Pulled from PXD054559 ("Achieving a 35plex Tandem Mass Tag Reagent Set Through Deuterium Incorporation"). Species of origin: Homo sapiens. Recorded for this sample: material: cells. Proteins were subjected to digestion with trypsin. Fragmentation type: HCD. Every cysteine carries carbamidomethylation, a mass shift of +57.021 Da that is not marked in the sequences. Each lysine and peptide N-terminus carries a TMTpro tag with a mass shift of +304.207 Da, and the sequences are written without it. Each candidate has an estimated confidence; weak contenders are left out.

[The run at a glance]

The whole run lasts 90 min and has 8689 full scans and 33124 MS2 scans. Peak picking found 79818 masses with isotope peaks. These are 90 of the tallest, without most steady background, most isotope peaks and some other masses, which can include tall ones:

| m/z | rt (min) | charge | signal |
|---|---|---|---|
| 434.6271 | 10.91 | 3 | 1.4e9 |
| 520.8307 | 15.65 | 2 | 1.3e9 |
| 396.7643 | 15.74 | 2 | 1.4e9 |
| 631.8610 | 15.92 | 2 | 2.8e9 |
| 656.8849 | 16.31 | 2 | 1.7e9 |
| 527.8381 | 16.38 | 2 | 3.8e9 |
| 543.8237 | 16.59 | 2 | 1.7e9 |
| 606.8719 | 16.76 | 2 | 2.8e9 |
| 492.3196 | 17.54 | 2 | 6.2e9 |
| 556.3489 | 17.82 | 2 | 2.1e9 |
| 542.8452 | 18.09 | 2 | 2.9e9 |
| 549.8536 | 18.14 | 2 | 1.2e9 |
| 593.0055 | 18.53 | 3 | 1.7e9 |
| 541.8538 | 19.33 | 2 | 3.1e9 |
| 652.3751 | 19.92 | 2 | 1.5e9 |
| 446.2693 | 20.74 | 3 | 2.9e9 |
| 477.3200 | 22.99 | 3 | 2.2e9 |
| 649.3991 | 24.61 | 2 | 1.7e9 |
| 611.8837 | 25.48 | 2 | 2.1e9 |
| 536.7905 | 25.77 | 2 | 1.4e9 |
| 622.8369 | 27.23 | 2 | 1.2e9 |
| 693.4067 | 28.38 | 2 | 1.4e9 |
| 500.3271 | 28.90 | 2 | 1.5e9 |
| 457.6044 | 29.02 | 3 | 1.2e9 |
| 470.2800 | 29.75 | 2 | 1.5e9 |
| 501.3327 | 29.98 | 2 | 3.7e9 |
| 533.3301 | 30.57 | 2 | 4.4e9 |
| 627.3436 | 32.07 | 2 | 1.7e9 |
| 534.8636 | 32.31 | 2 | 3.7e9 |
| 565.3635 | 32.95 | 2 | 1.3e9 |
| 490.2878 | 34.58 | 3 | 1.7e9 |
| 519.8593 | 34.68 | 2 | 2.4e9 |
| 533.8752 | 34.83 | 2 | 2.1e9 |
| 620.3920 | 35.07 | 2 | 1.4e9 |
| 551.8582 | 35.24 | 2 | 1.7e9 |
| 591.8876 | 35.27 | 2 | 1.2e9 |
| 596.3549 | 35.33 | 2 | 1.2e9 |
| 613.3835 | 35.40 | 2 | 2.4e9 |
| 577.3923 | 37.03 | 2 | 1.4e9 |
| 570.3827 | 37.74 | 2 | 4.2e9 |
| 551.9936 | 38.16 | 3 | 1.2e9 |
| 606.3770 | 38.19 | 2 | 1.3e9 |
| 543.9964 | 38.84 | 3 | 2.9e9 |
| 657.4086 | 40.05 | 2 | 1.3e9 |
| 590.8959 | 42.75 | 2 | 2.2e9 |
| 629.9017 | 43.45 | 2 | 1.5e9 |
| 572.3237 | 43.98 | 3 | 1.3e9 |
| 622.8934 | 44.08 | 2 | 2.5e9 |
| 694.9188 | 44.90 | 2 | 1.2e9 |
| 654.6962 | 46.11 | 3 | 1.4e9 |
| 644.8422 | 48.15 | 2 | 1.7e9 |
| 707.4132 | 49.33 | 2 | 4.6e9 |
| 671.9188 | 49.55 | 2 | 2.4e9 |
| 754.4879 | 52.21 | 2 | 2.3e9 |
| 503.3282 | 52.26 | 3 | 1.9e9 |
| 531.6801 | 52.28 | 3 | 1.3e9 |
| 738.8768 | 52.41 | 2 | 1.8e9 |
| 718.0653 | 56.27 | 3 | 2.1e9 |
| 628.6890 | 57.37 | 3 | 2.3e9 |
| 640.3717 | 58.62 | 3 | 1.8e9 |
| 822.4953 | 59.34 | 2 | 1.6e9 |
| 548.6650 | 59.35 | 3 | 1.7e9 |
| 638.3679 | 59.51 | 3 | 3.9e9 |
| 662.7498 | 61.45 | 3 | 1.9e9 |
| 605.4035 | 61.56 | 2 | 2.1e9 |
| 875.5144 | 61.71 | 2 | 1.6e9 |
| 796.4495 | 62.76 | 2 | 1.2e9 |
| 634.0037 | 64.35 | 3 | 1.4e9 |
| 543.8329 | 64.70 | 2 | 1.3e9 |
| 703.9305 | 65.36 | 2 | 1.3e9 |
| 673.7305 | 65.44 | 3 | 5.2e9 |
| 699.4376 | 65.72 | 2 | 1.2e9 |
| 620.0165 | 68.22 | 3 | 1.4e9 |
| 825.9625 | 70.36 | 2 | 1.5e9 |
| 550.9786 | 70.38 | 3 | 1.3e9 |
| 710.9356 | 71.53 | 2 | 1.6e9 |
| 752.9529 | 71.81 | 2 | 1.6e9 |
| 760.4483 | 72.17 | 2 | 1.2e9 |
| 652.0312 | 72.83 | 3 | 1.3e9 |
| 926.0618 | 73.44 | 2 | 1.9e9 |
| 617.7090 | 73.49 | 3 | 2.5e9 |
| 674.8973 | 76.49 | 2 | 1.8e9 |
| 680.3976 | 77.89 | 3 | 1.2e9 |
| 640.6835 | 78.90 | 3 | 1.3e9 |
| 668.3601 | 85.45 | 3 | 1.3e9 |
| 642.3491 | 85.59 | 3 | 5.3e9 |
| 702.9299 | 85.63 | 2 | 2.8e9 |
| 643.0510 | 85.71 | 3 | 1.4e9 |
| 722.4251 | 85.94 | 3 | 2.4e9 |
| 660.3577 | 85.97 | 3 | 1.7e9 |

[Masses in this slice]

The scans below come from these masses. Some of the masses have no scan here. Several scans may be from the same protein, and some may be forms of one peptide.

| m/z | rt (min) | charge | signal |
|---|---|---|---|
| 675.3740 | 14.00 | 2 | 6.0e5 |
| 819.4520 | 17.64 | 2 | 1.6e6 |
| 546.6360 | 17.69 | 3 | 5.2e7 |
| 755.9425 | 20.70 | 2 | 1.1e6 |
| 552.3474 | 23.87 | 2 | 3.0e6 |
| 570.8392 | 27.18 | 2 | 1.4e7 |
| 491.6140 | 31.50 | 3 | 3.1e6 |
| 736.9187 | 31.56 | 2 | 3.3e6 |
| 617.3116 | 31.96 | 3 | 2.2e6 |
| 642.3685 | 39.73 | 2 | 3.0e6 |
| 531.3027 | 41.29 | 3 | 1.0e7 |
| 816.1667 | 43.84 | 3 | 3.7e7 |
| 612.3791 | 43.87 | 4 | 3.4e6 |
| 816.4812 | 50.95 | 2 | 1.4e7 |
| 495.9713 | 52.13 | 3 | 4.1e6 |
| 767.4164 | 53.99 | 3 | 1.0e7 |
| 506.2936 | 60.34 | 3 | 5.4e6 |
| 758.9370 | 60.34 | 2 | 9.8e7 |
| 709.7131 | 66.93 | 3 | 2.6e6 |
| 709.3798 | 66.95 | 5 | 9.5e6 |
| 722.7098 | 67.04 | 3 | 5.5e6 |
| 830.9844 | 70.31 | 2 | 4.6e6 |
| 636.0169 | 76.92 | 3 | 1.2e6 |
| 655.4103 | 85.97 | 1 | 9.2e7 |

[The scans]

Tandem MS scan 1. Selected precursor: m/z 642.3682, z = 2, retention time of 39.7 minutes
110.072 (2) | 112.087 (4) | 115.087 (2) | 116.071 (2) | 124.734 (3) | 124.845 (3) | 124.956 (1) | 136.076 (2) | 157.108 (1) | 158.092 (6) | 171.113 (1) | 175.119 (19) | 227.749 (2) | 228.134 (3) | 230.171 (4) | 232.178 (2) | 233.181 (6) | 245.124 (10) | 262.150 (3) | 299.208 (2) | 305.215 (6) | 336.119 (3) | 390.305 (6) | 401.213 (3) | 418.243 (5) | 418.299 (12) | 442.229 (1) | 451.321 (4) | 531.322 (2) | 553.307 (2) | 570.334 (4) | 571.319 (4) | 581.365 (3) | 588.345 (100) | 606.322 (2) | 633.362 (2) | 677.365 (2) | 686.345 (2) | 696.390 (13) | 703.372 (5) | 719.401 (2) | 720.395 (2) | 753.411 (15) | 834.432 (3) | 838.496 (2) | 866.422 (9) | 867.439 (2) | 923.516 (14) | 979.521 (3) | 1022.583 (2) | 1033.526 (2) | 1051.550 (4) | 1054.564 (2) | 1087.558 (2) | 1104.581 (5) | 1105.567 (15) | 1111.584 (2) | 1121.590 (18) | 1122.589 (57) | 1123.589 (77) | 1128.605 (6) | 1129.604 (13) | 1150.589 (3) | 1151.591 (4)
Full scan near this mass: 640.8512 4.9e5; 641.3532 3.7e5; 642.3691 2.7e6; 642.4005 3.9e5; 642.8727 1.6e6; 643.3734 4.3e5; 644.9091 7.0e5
Peak assignments:
588.345  y6
175.119  y1
753.411  b4
923.516  b6
696.390  b3
418.299  b1
245.124  y2-NH3
158.092  y1-NH3
305.215  whole tag
390.305  a1
703.372  y7
418.243  y4
570.334  y6-H2O
571.319  y6-NH3
112.087  imm R-NH3
262.150  y2
228.134  internal GIG
401.213  y4-NH3
581.365  b2
336.119  internal YN(+0.98)G
531.322  y5
686.345  y7-NH3
633.362  precursor-H2O++
1022.583  b7
136.076  imm Y
171.113  internal GI
157.108  y1-H2O
Peptide matches:
1. IYN(+0.98)GIGVSR (0.99)

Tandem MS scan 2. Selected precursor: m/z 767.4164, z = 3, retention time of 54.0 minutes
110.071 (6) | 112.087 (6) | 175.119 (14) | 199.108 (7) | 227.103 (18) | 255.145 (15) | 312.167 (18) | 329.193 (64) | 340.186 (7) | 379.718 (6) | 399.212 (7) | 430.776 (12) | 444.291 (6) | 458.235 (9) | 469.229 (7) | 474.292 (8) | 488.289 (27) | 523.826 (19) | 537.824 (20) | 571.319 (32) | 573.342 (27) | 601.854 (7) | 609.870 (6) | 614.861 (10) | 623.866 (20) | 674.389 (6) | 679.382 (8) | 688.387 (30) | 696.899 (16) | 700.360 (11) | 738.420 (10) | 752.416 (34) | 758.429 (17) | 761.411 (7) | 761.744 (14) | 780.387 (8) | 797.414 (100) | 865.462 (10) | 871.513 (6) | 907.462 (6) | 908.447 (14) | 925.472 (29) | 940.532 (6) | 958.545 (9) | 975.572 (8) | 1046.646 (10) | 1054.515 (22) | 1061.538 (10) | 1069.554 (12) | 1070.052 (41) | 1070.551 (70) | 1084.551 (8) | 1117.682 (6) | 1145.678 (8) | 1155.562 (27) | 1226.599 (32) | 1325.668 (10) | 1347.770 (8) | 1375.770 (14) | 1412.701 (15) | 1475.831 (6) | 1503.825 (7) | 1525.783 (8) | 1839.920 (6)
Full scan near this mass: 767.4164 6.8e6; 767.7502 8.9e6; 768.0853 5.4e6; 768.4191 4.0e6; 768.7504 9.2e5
Peak assignments:
797.414  y7
329.193  y3
752.416  b10++
1226.599  y11
571.319  y5
688.387  b9++
925.472  y8
1155.562  y10
573.342  b7++
488.289  b5++
1054.515  y9
537.824  b6++
623.866  b8++
312.167  y3-NH3
227.103  internal PE
758.429  b3-NH3
1412.701  y13
255.145  y2-NH3
908.447  y8-NH3
1375.770  b9
761.744  precursor-NH3+++
175.119  y1
700.360  y6
865.462  b12++
1325.668  y12
614.861  b8-H2O++
958.545  b5-NH3
458.235  y4
780.387  y7-NH3
1347.770  a9
679.382  b9-H2O++
1145.678  b7
975.572  b5
1525.783  y14
340.186  internal PEL
1503.825  b10
469.229  internal PELE
199.108  internal PE-CO
761.411  precursor-H2O+++
399.212  y7++
379.718  b3-NH3++
871.513  b4-NH3
1117.682  a7
1839.920  y16
1475.831  a10
112.087  imm R-NH3
907.462  y8-H2O
Peptide matches:
1. RWQLSVATEQPELEGPR (0.99)

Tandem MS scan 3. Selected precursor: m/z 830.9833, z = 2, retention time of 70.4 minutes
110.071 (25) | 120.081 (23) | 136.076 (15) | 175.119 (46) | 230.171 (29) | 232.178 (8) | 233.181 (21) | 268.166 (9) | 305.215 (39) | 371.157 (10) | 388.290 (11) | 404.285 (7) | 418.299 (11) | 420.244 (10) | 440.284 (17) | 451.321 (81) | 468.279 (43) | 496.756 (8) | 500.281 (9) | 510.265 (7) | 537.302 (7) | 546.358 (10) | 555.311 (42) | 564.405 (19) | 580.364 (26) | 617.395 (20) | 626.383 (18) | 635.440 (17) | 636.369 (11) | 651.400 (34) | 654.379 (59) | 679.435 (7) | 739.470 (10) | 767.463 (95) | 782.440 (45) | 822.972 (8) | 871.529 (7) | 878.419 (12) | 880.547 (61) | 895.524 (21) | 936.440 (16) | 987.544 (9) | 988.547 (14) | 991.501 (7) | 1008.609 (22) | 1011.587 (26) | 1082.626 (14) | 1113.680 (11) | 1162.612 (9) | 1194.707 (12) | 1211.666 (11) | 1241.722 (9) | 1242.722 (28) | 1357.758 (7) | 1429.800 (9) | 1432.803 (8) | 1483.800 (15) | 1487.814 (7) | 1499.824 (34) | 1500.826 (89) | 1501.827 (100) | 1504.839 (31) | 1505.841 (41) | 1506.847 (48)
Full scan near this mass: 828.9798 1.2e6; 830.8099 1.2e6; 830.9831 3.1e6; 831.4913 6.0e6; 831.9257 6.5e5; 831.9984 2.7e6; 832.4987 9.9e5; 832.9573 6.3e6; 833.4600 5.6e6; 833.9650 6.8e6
Peak assignments:
175.119  y1
305.215  whole tag
878.419  b5
420.244  b1
1241.722  y11
991.501  b6
Peptide matches:
1. DENSQLVAIVLR (0.70)

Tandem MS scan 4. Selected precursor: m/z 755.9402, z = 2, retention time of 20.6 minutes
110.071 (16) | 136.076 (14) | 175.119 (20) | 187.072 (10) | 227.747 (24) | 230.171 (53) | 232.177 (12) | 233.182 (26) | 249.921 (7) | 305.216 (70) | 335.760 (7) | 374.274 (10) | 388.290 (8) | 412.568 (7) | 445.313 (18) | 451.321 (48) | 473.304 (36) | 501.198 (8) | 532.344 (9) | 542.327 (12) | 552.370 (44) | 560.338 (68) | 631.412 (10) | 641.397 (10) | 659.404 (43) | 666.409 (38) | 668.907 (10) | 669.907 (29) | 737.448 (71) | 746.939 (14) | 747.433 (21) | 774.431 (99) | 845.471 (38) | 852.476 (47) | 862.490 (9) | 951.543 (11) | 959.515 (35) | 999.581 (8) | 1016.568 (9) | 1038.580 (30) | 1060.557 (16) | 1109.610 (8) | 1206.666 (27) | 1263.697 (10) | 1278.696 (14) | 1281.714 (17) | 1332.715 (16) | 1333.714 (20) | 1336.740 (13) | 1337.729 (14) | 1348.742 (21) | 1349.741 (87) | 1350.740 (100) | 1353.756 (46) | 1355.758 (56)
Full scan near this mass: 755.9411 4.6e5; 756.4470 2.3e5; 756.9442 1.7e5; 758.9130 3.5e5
Peak assignments:
774.431  b5
737.448  y4
305.216  whole tag
560.338  b3
451.321  y1
852.476  y5
552.370  y2
659.404  b4
666.409  y3
845.471  b6
473.304  b2
959.515  b7
1038.580  y7
747.433  precursor-NH3++
445.313  a2
1060.557  b8
746.939  precursor-H2O++
542.327  b3-H2O
951.543  y6
641.397  b4-H2O
631.412  a4
374.274  a1
187.072  internal DA
532.344  a3
1109.610  y8
Peptide matches:
1. PASVDANTK (0.99)

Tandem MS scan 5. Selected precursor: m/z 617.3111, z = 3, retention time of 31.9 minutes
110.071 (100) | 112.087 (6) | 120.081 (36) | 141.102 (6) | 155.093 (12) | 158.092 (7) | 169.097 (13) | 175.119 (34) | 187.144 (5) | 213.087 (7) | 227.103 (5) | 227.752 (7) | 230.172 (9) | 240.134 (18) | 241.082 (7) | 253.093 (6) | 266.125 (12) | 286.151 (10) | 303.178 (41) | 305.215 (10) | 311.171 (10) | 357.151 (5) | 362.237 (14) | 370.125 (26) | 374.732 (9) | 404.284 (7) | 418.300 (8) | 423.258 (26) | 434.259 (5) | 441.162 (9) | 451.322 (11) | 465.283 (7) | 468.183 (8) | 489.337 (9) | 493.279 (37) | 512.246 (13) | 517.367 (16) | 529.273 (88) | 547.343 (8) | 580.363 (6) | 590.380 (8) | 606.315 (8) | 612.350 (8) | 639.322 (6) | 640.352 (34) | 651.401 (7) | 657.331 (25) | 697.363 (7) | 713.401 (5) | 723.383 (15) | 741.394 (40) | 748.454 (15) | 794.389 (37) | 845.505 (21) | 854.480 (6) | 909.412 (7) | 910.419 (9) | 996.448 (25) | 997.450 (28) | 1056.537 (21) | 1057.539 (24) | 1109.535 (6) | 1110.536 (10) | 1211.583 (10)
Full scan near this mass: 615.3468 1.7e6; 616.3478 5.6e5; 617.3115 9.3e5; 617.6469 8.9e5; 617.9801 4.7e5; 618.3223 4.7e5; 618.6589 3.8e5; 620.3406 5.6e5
Peak assignments:
110.071  imm H
529.273  y4
303.178  y2
741.394  b4
794.389  y6
493.279  b2
120.081  imm F
175.119  y1
640.352  b3
997.450  y8 M+1
996.448  y8
657.331  y5
1057.539  b7 M+1
1056.537  b7
723.383  b4-H2O
362.237  b1
512.246  y4-NH3
266.125  internal HQ
286.151  y2-NH3
305.215  whole tag
468.183  internal SDHQ
612.350  a3
465.283  a2
158.092  y1-NH3
909.412  y7
854.480  b5
639.322  y5-H2O
253.093  internal DH
112.087  imm R-NH3
1109.535  y9
713.401  a4
227.103  internal PE
Peptide matches:
1. GMFTISDHQPEQR (0.99)

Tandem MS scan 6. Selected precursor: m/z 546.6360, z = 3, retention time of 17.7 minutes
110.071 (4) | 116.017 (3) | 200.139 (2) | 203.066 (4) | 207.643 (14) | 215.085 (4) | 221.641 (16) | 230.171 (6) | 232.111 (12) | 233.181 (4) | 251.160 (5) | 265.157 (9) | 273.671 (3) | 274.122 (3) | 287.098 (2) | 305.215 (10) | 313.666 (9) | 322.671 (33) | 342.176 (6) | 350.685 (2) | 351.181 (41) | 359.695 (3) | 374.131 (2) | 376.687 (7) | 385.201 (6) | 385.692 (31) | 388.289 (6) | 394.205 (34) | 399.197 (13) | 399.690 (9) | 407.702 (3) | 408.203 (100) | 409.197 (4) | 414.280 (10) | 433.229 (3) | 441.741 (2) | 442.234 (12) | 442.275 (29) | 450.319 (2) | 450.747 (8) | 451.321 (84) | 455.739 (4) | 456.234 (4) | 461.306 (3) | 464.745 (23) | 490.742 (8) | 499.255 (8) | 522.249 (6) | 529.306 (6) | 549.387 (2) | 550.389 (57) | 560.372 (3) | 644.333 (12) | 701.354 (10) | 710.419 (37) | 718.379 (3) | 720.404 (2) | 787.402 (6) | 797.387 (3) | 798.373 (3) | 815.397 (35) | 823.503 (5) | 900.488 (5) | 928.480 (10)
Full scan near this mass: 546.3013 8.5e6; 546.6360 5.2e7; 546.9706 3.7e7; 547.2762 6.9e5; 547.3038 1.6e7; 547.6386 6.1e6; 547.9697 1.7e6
Peak assignments:
408.203  b5++
451.321  y1
550.389  y2
351.181  b4++
710.419  y3
815.397  b5
322.671  b3++
442.275  b1
464.745  b6++
221.641  b1++
399.197  b5-H2O++
644.333  b3
701.354  b4
305.215  whole tag
414.280  a1
928.480  b6
399.690  b5-NH3++
265.157  b2++
313.666  b3-H2O++
529.306  b2
342.176  b4-H2O++
787.402  a5
823.503  y4
900.488  a6
110.071  imm H
456.234  b6-NH3++
455.739  b6-H2O++
203.066  internal SD
797.387  b5-H2O
274.122  internal LC
798.373  b5-NH3
374.131  internal SDGN
287.098  internal DGN
Peptide matches:
1. HSDGNLCVK (0.99)

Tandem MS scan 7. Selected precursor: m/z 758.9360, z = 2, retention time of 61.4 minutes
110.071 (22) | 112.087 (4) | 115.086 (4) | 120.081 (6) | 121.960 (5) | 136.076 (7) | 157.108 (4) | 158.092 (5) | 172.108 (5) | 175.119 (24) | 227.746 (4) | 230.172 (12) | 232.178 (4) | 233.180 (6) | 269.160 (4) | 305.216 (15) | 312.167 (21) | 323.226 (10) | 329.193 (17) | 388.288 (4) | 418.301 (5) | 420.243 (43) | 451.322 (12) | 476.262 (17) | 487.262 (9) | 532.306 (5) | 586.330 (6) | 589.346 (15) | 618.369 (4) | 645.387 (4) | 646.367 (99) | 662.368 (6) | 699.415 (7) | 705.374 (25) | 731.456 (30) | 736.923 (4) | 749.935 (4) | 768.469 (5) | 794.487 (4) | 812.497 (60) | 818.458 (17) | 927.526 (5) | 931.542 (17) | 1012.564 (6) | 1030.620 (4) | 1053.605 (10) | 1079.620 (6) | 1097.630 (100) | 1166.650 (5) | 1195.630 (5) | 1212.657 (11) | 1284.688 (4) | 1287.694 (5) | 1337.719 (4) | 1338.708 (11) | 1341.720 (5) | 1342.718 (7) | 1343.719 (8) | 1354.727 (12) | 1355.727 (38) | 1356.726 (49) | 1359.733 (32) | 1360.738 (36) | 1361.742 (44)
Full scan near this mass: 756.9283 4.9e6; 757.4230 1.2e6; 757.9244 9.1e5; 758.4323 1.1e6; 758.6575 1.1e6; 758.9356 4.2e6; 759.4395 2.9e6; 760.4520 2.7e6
Peak assignments:
1097.630  y11
812.497  y8
420.243  b1
705.374  b4
175.119  y1
312.167  y3-NH3
329.193  y3
818.458  b5
931.542  b6
305.216  whole tag
487.262  y5
699.415  y7
1079.620  y11-H2O
586.330  y6
927.526  y9
158.092  y1-NH3
112.087  imm R-NH3
1030.620  b7
749.935  precursor-H2O++
794.487  y8-H2O
157.108  y1-H2O
Peptide matches:
1. N(+0.98)GIDILVGTPGR (0.99)

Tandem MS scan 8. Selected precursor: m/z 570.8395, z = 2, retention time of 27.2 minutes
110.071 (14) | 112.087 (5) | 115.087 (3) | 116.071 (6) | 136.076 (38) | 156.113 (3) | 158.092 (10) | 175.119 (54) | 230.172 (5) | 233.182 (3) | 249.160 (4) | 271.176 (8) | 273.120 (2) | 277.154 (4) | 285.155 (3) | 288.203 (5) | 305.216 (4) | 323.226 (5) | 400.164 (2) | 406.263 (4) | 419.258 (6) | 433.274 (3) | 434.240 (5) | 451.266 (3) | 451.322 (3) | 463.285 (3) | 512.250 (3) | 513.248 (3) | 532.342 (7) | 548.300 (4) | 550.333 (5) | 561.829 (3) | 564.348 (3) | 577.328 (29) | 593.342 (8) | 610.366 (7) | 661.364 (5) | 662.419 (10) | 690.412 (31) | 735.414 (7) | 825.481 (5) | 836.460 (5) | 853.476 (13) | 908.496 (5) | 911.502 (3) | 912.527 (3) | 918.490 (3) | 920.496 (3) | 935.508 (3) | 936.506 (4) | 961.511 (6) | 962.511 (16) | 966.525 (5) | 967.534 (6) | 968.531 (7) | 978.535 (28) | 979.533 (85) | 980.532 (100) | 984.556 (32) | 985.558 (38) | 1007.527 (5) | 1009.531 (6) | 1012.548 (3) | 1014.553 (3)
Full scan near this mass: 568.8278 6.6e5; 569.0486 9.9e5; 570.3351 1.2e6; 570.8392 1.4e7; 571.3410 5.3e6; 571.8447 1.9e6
Peak assignments:
175.119  y1
136.076  imm Y
690.412  b4
577.328  b3
853.476  b5
158.092  y1-NH3
662.419  a4
271.176  y2-NH3
735.414  y6
112.087  imm R-NH3
288.203  y2
825.481  a5
661.364  y5-NH3
434.240  y3-NH3
305.216  whole tag
406.263  b1
285.155  internal GNL
564.348  y4
451.266  y3
561.829  precursor-H2O++
463.285  b2
Peptide matches:
1. TGNLYLR (0.99)

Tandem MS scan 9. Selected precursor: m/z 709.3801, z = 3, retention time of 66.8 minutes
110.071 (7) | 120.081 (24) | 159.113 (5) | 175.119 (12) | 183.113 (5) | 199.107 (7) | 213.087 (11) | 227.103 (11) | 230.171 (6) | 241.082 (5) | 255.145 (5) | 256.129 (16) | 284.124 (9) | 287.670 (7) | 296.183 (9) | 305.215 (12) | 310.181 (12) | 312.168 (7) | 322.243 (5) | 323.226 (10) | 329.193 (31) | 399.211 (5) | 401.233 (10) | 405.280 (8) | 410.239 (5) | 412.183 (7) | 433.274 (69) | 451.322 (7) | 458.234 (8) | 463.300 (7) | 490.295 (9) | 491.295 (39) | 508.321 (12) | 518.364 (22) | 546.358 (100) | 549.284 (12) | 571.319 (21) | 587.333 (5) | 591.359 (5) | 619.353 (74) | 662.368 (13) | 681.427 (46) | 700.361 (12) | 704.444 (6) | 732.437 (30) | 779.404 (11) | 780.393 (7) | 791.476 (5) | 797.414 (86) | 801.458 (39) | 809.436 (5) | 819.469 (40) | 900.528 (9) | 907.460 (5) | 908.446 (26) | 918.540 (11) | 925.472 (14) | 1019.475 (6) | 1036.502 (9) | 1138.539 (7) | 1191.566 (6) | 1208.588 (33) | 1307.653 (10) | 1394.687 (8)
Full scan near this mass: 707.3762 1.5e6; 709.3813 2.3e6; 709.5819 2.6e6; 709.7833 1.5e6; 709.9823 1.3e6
Against scan 2, this peptide measures about 174.11 Da lighter. Recurring here: that scan's y1, y3, y4, y5, y6, y7, y7++ and y8.
Peak assignments:
797.414  y7
619.353  b2
819.469  b4
491.295  b1
801.458  b4-H2O
1208.588  y11
329.193  y3
732.437  b3
908.446  y8-NH3
571.319  y5
925.472  y8
175.119  y1
305.215  whole tag
700.361  y6
918.540  b5
779.404  y7-H2O
227.103  internal PE
213.087  internal TE(-18.01)
1307.653  y12
1036.502  y9
900.528  b5-H2O
284.124  internal ATE(-18.01)
458.234  y4
1394.687  y13
463.300  a1
312.168  y3-NH3
412.183  internal ATE(-18.01)Q
199.107  internal PE-CO
780.393  y7-NH3
1191.566  y11-NH3
704.444  a3
1019.475  y9-NH3
399.211  y7++
591.359  a2
255.145  y2-NH3
907.460  y8-H2O
791.476  a4
Peptide matches:
1. WQLSVATE(-18.01)QPELEGPR (0.70)
2. WQLSVAT(-18.01)EQPELEGPR (0.20)

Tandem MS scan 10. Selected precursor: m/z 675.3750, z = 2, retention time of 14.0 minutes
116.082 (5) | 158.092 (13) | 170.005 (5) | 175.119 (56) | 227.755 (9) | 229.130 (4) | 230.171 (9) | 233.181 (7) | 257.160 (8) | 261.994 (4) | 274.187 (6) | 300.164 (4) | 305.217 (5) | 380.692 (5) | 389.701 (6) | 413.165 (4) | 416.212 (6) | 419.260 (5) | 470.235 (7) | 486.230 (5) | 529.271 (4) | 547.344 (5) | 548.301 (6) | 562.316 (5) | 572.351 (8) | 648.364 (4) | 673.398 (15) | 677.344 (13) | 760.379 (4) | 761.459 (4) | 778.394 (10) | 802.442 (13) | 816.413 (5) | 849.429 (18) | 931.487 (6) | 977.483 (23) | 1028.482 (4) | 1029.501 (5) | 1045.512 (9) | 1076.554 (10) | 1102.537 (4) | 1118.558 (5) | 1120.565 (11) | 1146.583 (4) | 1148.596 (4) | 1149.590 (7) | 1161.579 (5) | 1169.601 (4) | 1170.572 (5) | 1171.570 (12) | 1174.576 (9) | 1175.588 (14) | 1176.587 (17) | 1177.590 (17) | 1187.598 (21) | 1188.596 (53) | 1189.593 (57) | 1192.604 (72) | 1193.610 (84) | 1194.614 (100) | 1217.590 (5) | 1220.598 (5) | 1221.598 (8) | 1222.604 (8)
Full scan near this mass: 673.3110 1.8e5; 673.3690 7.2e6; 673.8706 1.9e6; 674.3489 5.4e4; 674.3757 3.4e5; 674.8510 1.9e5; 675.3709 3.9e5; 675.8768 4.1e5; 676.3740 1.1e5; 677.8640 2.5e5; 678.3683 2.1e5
Peak assignments:
175.119  y1
977.483  b6
849.429  b5
673.398  y6
158.092  y1-NH3
677.344  b3
802.442  y7
778.394  b4
1076.554  b7
257.160  y2-NH3
572.351  y5
931.487  y8
274.187  y2
548.301  b2
305.217  whole tag
419.260  b1
760.379  b4-H2O
Peptide matches:
1. NEETAQVVR (0.99)

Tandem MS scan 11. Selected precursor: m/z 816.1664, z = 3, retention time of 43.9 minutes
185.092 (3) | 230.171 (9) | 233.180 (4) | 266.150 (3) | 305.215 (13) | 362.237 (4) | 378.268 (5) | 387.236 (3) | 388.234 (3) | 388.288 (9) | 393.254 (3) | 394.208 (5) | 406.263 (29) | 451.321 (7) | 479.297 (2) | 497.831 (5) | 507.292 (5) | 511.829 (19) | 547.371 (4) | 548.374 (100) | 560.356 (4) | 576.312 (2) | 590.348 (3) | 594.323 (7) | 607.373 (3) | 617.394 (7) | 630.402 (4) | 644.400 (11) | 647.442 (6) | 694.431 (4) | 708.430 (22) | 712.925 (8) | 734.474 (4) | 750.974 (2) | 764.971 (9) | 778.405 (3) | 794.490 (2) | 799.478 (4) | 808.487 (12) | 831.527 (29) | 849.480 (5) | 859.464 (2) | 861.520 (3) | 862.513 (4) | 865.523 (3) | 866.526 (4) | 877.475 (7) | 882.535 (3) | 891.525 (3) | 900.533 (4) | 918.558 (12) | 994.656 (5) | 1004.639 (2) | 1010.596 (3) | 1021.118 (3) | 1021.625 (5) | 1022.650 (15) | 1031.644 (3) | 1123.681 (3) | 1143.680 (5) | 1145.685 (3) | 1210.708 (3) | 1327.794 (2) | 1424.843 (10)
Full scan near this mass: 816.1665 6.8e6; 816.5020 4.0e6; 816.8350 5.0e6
Peak assignments:
548.374  y2
406.263  b1
831.527  y5
708.430  b8++
511.829  b4++
1022.650  b4
305.215  whole tag
808.487  b10++
918.558  y6
644.400  b7++
1424.843  y11
764.971  b9++
712.925  y11++
451.321  y1
617.394  internal PSK
594.323  internal PPAQLS
647.442  y3
394.208  internal PPAQ
378.268  a1
994.656  a4
507.292  internal PPAQL
1021.625  y14++ M+1
734.474  y4
560.356  b5++
799.478  b10-H2O++
900.533  b12++
266.150  internal PPA
590.348  b3
1031.644  y7
882.535  internal PSKPPA
1021.118  y14++
185.092  internal PS
891.525  b12-H2O++
1004.639  b4-H2O
1327.794  y10
Peptide matches:
1. TPSKPPAQLSPSVPK (0.99)

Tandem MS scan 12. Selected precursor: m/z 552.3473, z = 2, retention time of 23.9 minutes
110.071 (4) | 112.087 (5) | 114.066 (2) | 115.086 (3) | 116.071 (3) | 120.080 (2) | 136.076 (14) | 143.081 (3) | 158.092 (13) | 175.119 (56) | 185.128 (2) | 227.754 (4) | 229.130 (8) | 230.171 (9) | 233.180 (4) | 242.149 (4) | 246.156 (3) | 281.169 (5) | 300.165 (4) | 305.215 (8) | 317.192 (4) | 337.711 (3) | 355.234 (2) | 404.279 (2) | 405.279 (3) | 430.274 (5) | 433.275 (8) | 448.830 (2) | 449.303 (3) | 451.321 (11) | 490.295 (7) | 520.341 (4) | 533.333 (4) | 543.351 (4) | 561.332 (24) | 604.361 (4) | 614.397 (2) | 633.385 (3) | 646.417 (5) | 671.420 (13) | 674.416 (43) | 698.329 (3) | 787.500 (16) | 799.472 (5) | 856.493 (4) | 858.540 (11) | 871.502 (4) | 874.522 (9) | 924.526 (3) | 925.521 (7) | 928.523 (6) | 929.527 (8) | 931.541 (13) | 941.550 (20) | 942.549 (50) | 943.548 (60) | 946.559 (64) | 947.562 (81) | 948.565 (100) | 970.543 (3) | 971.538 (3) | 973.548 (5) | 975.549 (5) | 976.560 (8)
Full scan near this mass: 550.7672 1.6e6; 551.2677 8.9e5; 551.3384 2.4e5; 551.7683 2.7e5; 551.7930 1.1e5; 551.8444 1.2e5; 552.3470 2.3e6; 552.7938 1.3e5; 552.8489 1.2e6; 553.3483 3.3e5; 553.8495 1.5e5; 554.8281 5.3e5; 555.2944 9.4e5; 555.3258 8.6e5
Peak assignments:
175.119  y1
674.416  b4
561.332  b3
787.500  b5
671.420  y7
158.092  y1-NH3
858.540  b6
305.215  whole tag
433.275  b1
229.130  y2-NH3
490.295  b2
430.274  y4
112.087  imm R-NH3
646.417  a4
300.165  y3-NH3
533.333  a3
242.149  internal GAL
317.192  y3
246.156  y2
405.279  a1
355.234  internal GALL
614.397  y6
Peptide matches:
1. QGALLAAR (0.98)

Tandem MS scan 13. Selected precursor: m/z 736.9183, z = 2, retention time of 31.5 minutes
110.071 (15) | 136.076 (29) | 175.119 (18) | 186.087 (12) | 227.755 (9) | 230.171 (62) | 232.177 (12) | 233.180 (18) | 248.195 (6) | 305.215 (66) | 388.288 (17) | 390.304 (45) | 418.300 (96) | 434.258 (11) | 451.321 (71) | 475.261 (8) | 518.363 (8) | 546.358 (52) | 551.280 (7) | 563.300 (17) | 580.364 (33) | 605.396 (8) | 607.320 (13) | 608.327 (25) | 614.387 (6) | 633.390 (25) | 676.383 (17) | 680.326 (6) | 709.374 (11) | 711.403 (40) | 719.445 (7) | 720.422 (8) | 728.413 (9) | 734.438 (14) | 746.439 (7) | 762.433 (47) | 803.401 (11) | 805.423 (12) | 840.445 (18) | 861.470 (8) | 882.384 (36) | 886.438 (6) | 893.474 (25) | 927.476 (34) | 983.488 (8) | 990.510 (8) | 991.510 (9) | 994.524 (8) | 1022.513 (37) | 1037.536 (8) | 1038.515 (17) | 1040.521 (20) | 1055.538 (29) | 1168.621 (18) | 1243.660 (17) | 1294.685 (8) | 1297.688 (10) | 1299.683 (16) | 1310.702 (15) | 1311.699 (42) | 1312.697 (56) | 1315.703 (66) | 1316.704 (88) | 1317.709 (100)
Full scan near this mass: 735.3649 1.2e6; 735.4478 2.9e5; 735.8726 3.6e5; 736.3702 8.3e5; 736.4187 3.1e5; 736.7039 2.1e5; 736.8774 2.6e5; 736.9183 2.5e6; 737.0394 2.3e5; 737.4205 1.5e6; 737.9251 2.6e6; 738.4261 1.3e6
Peak assignments:
418.300  b1
451.321  y1
305.215  whole tag
546.358  b2
762.433  b4
390.304  a1
711.403  y3
1022.513  b6
927.476  y5
580.364  y2
1055.538  y6
633.390  b3
893.474  b5
840.445  y4
1038.515  y6-NH3
734.438  a4
994.524  a6
1037.536  y6-H2O
518.363  a2
605.396  a3
Peptide matches:
1. LQSEMEK (0.99)

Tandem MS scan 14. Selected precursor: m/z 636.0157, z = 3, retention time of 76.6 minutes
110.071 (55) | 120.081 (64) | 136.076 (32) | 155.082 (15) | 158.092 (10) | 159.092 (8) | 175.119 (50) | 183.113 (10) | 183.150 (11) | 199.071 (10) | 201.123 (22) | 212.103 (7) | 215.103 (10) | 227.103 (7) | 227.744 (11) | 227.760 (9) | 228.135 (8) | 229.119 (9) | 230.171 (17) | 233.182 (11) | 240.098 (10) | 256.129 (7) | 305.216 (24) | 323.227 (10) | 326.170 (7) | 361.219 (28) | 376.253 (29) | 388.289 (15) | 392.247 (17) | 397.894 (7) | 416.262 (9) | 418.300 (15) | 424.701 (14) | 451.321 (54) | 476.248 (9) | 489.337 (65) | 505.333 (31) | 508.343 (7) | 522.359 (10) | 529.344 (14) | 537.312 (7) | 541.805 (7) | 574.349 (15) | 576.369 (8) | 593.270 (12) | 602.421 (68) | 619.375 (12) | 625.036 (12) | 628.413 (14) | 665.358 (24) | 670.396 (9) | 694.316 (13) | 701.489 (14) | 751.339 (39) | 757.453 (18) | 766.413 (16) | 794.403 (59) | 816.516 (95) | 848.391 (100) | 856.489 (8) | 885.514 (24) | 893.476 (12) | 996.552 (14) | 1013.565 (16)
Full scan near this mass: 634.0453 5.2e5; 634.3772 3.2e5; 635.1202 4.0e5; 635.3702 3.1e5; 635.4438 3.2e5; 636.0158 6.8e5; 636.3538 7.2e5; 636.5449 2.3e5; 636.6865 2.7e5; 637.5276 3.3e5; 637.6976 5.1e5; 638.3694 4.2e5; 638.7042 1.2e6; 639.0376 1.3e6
Peak assignments:
794.403  b4
175.119  y1
505.333  b2
885.514  y7
665.358  b3
305.216  whole tag
757.453  y6
392.247  b1
1013.565  y8
766.413  a4
628.413  y5
996.552  y8-NH3
529.344  y4
893.476  b5
158.092  y1-NH3
416.262  y3
Peptide matches:
1. SLCEVQQEVLQLR (0.99)

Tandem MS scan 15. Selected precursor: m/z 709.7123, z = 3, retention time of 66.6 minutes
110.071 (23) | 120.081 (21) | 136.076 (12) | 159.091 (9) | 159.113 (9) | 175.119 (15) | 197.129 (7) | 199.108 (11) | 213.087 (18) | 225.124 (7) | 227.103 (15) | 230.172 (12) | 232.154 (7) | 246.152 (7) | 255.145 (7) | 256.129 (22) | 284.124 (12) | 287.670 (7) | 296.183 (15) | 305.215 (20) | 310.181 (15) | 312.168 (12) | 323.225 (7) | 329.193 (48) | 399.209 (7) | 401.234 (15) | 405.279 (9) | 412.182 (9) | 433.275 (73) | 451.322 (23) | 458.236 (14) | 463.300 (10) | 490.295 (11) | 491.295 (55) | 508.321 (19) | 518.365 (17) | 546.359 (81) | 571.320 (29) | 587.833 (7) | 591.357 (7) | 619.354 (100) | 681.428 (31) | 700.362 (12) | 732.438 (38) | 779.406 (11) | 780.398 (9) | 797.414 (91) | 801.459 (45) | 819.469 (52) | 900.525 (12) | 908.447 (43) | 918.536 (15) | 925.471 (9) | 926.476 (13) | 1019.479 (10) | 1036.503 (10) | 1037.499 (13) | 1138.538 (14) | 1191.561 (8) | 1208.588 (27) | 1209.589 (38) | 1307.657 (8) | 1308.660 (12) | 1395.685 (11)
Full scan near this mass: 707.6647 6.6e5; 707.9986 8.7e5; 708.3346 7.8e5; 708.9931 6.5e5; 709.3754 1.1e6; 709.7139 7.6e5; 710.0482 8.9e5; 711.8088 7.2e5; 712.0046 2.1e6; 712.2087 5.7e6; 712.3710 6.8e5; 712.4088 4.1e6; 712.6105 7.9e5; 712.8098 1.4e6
Peak assignments:
619.354  b2
797.414  y7
491.295  b1
819.469  b4
329.193  y3
801.459  b4-H2O
908.447  y8
732.438  b3
571.320  y5
305.215  whole tag
227.103  internal PE
175.119  y1
918.536  b5
1138.538  y10
458.236  y4
1037.499  y9
312.168  y3-NH3
900.525  b5-H2O
284.124  internal EGP
700.362  y6
1395.685  y13
779.406  y7-H2O
199.108  internal PE-CO
463.300  a1
1019.479  y9-H2O
780.398  y7-NH3
159.091  imm W
1191.561  y11-H2O
399.209  y7++
255.145  y2-NH3
591.357  a2
Peptide matches:
1. WQLSVATEQ(-17.03)PELEGPR (0.35)

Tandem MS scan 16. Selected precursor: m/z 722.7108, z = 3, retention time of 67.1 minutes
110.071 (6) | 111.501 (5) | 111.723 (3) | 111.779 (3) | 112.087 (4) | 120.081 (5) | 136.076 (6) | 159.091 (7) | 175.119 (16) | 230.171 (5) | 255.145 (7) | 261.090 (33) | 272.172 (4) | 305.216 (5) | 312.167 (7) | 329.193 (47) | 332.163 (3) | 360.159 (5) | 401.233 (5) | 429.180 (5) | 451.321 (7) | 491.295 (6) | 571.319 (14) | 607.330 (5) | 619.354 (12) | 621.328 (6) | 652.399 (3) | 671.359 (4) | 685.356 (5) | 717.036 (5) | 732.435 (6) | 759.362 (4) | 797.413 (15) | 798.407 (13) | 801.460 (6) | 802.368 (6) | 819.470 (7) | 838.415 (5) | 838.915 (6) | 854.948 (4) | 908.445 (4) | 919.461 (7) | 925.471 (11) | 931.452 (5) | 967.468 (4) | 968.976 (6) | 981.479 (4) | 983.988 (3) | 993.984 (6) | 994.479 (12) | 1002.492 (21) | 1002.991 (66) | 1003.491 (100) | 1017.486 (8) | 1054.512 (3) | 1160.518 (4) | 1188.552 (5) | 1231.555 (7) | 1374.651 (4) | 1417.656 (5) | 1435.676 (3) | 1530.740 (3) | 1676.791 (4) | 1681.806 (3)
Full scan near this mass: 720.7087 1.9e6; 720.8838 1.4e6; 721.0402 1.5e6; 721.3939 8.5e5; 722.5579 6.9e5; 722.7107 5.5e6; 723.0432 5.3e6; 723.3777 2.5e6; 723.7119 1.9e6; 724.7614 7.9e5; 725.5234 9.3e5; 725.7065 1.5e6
Against scan 2, this peptide measures about 134.12 Da lighter. Shared peaks include that scan's y1, y3, y5, y7 and y8.
Peak assignments:
329.193  y3
175.119  y1
797.413  y7
571.319  y5
619.354  b2
925.471  y8
312.167  y3-NH3
819.470  b4
1231.555  y11-NH3
159.091  imm W
255.145  y2-NH3
838.915  y15++ M+1
801.460  b4-H2O
732.435  b3
491.295  b1
838.415  y15++
717.036  precursor-NH3+++
1417.656  y13-NH3
305.216  whole tag
272.172  y2
112.087  imm R-NH3
1160.518  y10-NH3
908.445  y8-NH3
1530.740  y14-NH3
Peptide matches:
1. WQLSVATEQPELEGPR and a sodium ion in place of a proton (+21.982 Da), position not fixed by the fragments (0.90)

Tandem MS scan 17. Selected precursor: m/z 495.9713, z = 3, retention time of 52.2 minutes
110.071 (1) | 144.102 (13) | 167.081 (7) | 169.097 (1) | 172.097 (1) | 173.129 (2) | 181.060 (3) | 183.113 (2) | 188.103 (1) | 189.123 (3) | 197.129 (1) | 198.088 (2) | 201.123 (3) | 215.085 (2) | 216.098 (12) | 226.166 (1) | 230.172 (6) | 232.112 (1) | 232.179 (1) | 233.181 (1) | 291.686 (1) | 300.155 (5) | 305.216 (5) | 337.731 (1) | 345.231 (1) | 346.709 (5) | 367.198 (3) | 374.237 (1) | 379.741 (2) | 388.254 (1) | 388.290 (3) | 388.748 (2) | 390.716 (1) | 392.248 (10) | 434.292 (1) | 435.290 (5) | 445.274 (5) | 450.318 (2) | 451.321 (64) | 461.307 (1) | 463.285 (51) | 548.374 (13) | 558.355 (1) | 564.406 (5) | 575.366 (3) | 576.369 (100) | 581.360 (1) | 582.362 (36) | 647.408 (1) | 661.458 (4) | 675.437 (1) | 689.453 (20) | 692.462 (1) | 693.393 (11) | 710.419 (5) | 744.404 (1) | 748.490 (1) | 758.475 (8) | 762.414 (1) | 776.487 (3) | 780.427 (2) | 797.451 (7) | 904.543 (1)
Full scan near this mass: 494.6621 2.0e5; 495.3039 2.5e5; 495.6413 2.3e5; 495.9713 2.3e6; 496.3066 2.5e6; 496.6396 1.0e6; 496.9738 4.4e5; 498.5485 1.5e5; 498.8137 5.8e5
Peak assignments:
576.369  b3
451.321  y1
463.285  b2
582.362  y2
689.453  b4
548.374  a3
216.098  internal SQ
693.393  y3-NH3
392.248  b1
758.475  b5-H2O
797.451  y4
305.216  whole tag
435.290  a2
710.419  y3
445.274  b2-H2O
661.458  a4
776.487  b5
201.123  internal LS
183.113  internal LS-H2O
780.427  y4-NH3
173.129  internal LS-CO
198.088  internal SQ-H2O
558.355  b3-H2O
291.686  y2++
390.716  y4-NH3++
226.166  y1++
748.490  a5
904.543  b6
434.292  y1-NH3
188.103  internal SQ-CO
Peptide matches:
1. SALLSQMK (0.99)

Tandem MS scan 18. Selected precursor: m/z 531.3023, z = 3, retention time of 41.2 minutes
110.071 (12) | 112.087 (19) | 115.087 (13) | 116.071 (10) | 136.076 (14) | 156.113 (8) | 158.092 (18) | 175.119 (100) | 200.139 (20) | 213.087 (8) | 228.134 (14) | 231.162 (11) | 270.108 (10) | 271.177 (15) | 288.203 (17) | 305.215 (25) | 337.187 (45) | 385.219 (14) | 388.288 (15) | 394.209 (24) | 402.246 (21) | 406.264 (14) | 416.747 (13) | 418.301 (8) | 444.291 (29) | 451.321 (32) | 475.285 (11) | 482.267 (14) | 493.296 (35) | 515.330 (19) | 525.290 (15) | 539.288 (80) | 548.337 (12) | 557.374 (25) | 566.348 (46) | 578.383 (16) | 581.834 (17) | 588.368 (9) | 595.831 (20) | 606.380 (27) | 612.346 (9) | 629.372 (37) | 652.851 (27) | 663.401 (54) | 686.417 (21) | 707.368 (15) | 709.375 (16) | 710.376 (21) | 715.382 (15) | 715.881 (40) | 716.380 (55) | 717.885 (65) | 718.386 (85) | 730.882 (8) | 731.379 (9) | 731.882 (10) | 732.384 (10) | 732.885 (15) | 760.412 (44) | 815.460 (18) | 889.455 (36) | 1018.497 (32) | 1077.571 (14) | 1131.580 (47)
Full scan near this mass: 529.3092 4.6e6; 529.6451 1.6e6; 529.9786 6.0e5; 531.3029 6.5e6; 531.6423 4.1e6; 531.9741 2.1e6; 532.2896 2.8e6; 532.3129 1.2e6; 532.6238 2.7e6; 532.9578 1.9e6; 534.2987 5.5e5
Peak assignments:
175.119  y1
539.288  b6++
1131.580  y9
760.412  y6
629.372  y5
889.455  y7
1018.497  y8
652.851  b8++
557.374  b2-NH3
305.215  whole tag
686.417  b3-NH3
402.246  y3
200.139  internal NI-CO
595.831  b7++
515.330  y4
112.087  imm R-NH3
158.092  y1-NH3
815.460  b4-NH3
288.203  y2
271.177  y2-NH3
385.219  y3-NH3
1077.571  b6
228.134  internal NI
482.267  b5++
416.747  b4++
231.162  b1++
612.346  y5-NH3
Peptide matches:
1. RLEEMNINIR (0.99)

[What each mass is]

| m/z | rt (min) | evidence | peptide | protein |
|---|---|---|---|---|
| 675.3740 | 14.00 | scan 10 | NEETAQVVR | PCNT |
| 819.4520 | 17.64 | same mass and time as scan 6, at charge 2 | HSDGNLCVK | SRP9 |
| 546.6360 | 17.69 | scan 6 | HSDGNLCVK | SRP9 |
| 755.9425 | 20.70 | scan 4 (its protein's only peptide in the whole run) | PASVDANTK | MED25 (rests on one peptide) |
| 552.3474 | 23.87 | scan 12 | QGALLAAR | PCNT |
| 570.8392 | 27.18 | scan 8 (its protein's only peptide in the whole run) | TGNLYLR | IFI30 (rests on one peptide) |
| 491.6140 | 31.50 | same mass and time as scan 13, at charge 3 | LQSEMEK | PCNT |
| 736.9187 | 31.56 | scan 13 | LQSEMEK | PCNT |
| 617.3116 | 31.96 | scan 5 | GMFTISDHQPEQR | PCNT |
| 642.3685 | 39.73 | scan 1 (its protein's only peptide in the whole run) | IYN(+0.98)GIGVSR | DCBLD2 (rests on one peptide) |
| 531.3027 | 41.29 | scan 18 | RLEEMNINIR | PCNT |
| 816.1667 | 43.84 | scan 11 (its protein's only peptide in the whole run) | TPSKPPAQLSPSVPK | XRCC1 (rests on one peptide) |
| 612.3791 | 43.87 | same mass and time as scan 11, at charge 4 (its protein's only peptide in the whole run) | TPSKPPAQLSPSVPK | XRCC1 (rests on one peptide) |
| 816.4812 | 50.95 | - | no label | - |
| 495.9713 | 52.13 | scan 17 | SALLSQMK | PCNT |
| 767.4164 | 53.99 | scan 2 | RWQLSVATEQPELEGPR | DDX21 |
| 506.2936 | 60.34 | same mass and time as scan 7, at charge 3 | N(+0.98)GIDILVGTPGR | DDX21 (or a close relative) |
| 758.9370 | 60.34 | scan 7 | N(+0.98)GIDILVGTPGR | DDX21 (or a close relative) |
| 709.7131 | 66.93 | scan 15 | WQLSVATEQ(-17.03)PELEGPR (only a guess) | DDX21, if the peptide is right |
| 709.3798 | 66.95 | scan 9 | WQLSVATE(-18.01)QPELEGPR (site uncertain) | DDX21 |
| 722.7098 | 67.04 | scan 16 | WQLSVATEQPELEGPR with a sodium ion in place of a proton (+21.982 Da) (unlocalised) | DDX21 |
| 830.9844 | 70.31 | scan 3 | DENSQLVAIVLR (uncertain) | DCAF1, if the peptide is right |
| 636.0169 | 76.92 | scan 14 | SLCEVQQEVLQLR | PCNT |
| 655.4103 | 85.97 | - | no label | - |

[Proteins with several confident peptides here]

- Scans 2, 7, 9 and 16: 3 peptides of Nucleolar RNA helicase 2 (DDX21, Q9NR30). These scans cover residues 307-318 and 702-718 of its 783 residues. 1 of the peptides could also come from a close relative. Scan 15 may belong here too.
- Scans 5, 10, 12, 13, 14, 17 and 18: 7 peptides of Pericentrin (PCNT, O95613). These scans cover residues 170-182, 332-338, 938-945, 1299-1307, 1430-1437, 1566-1575 and 2626-2638 of its 3336 residues.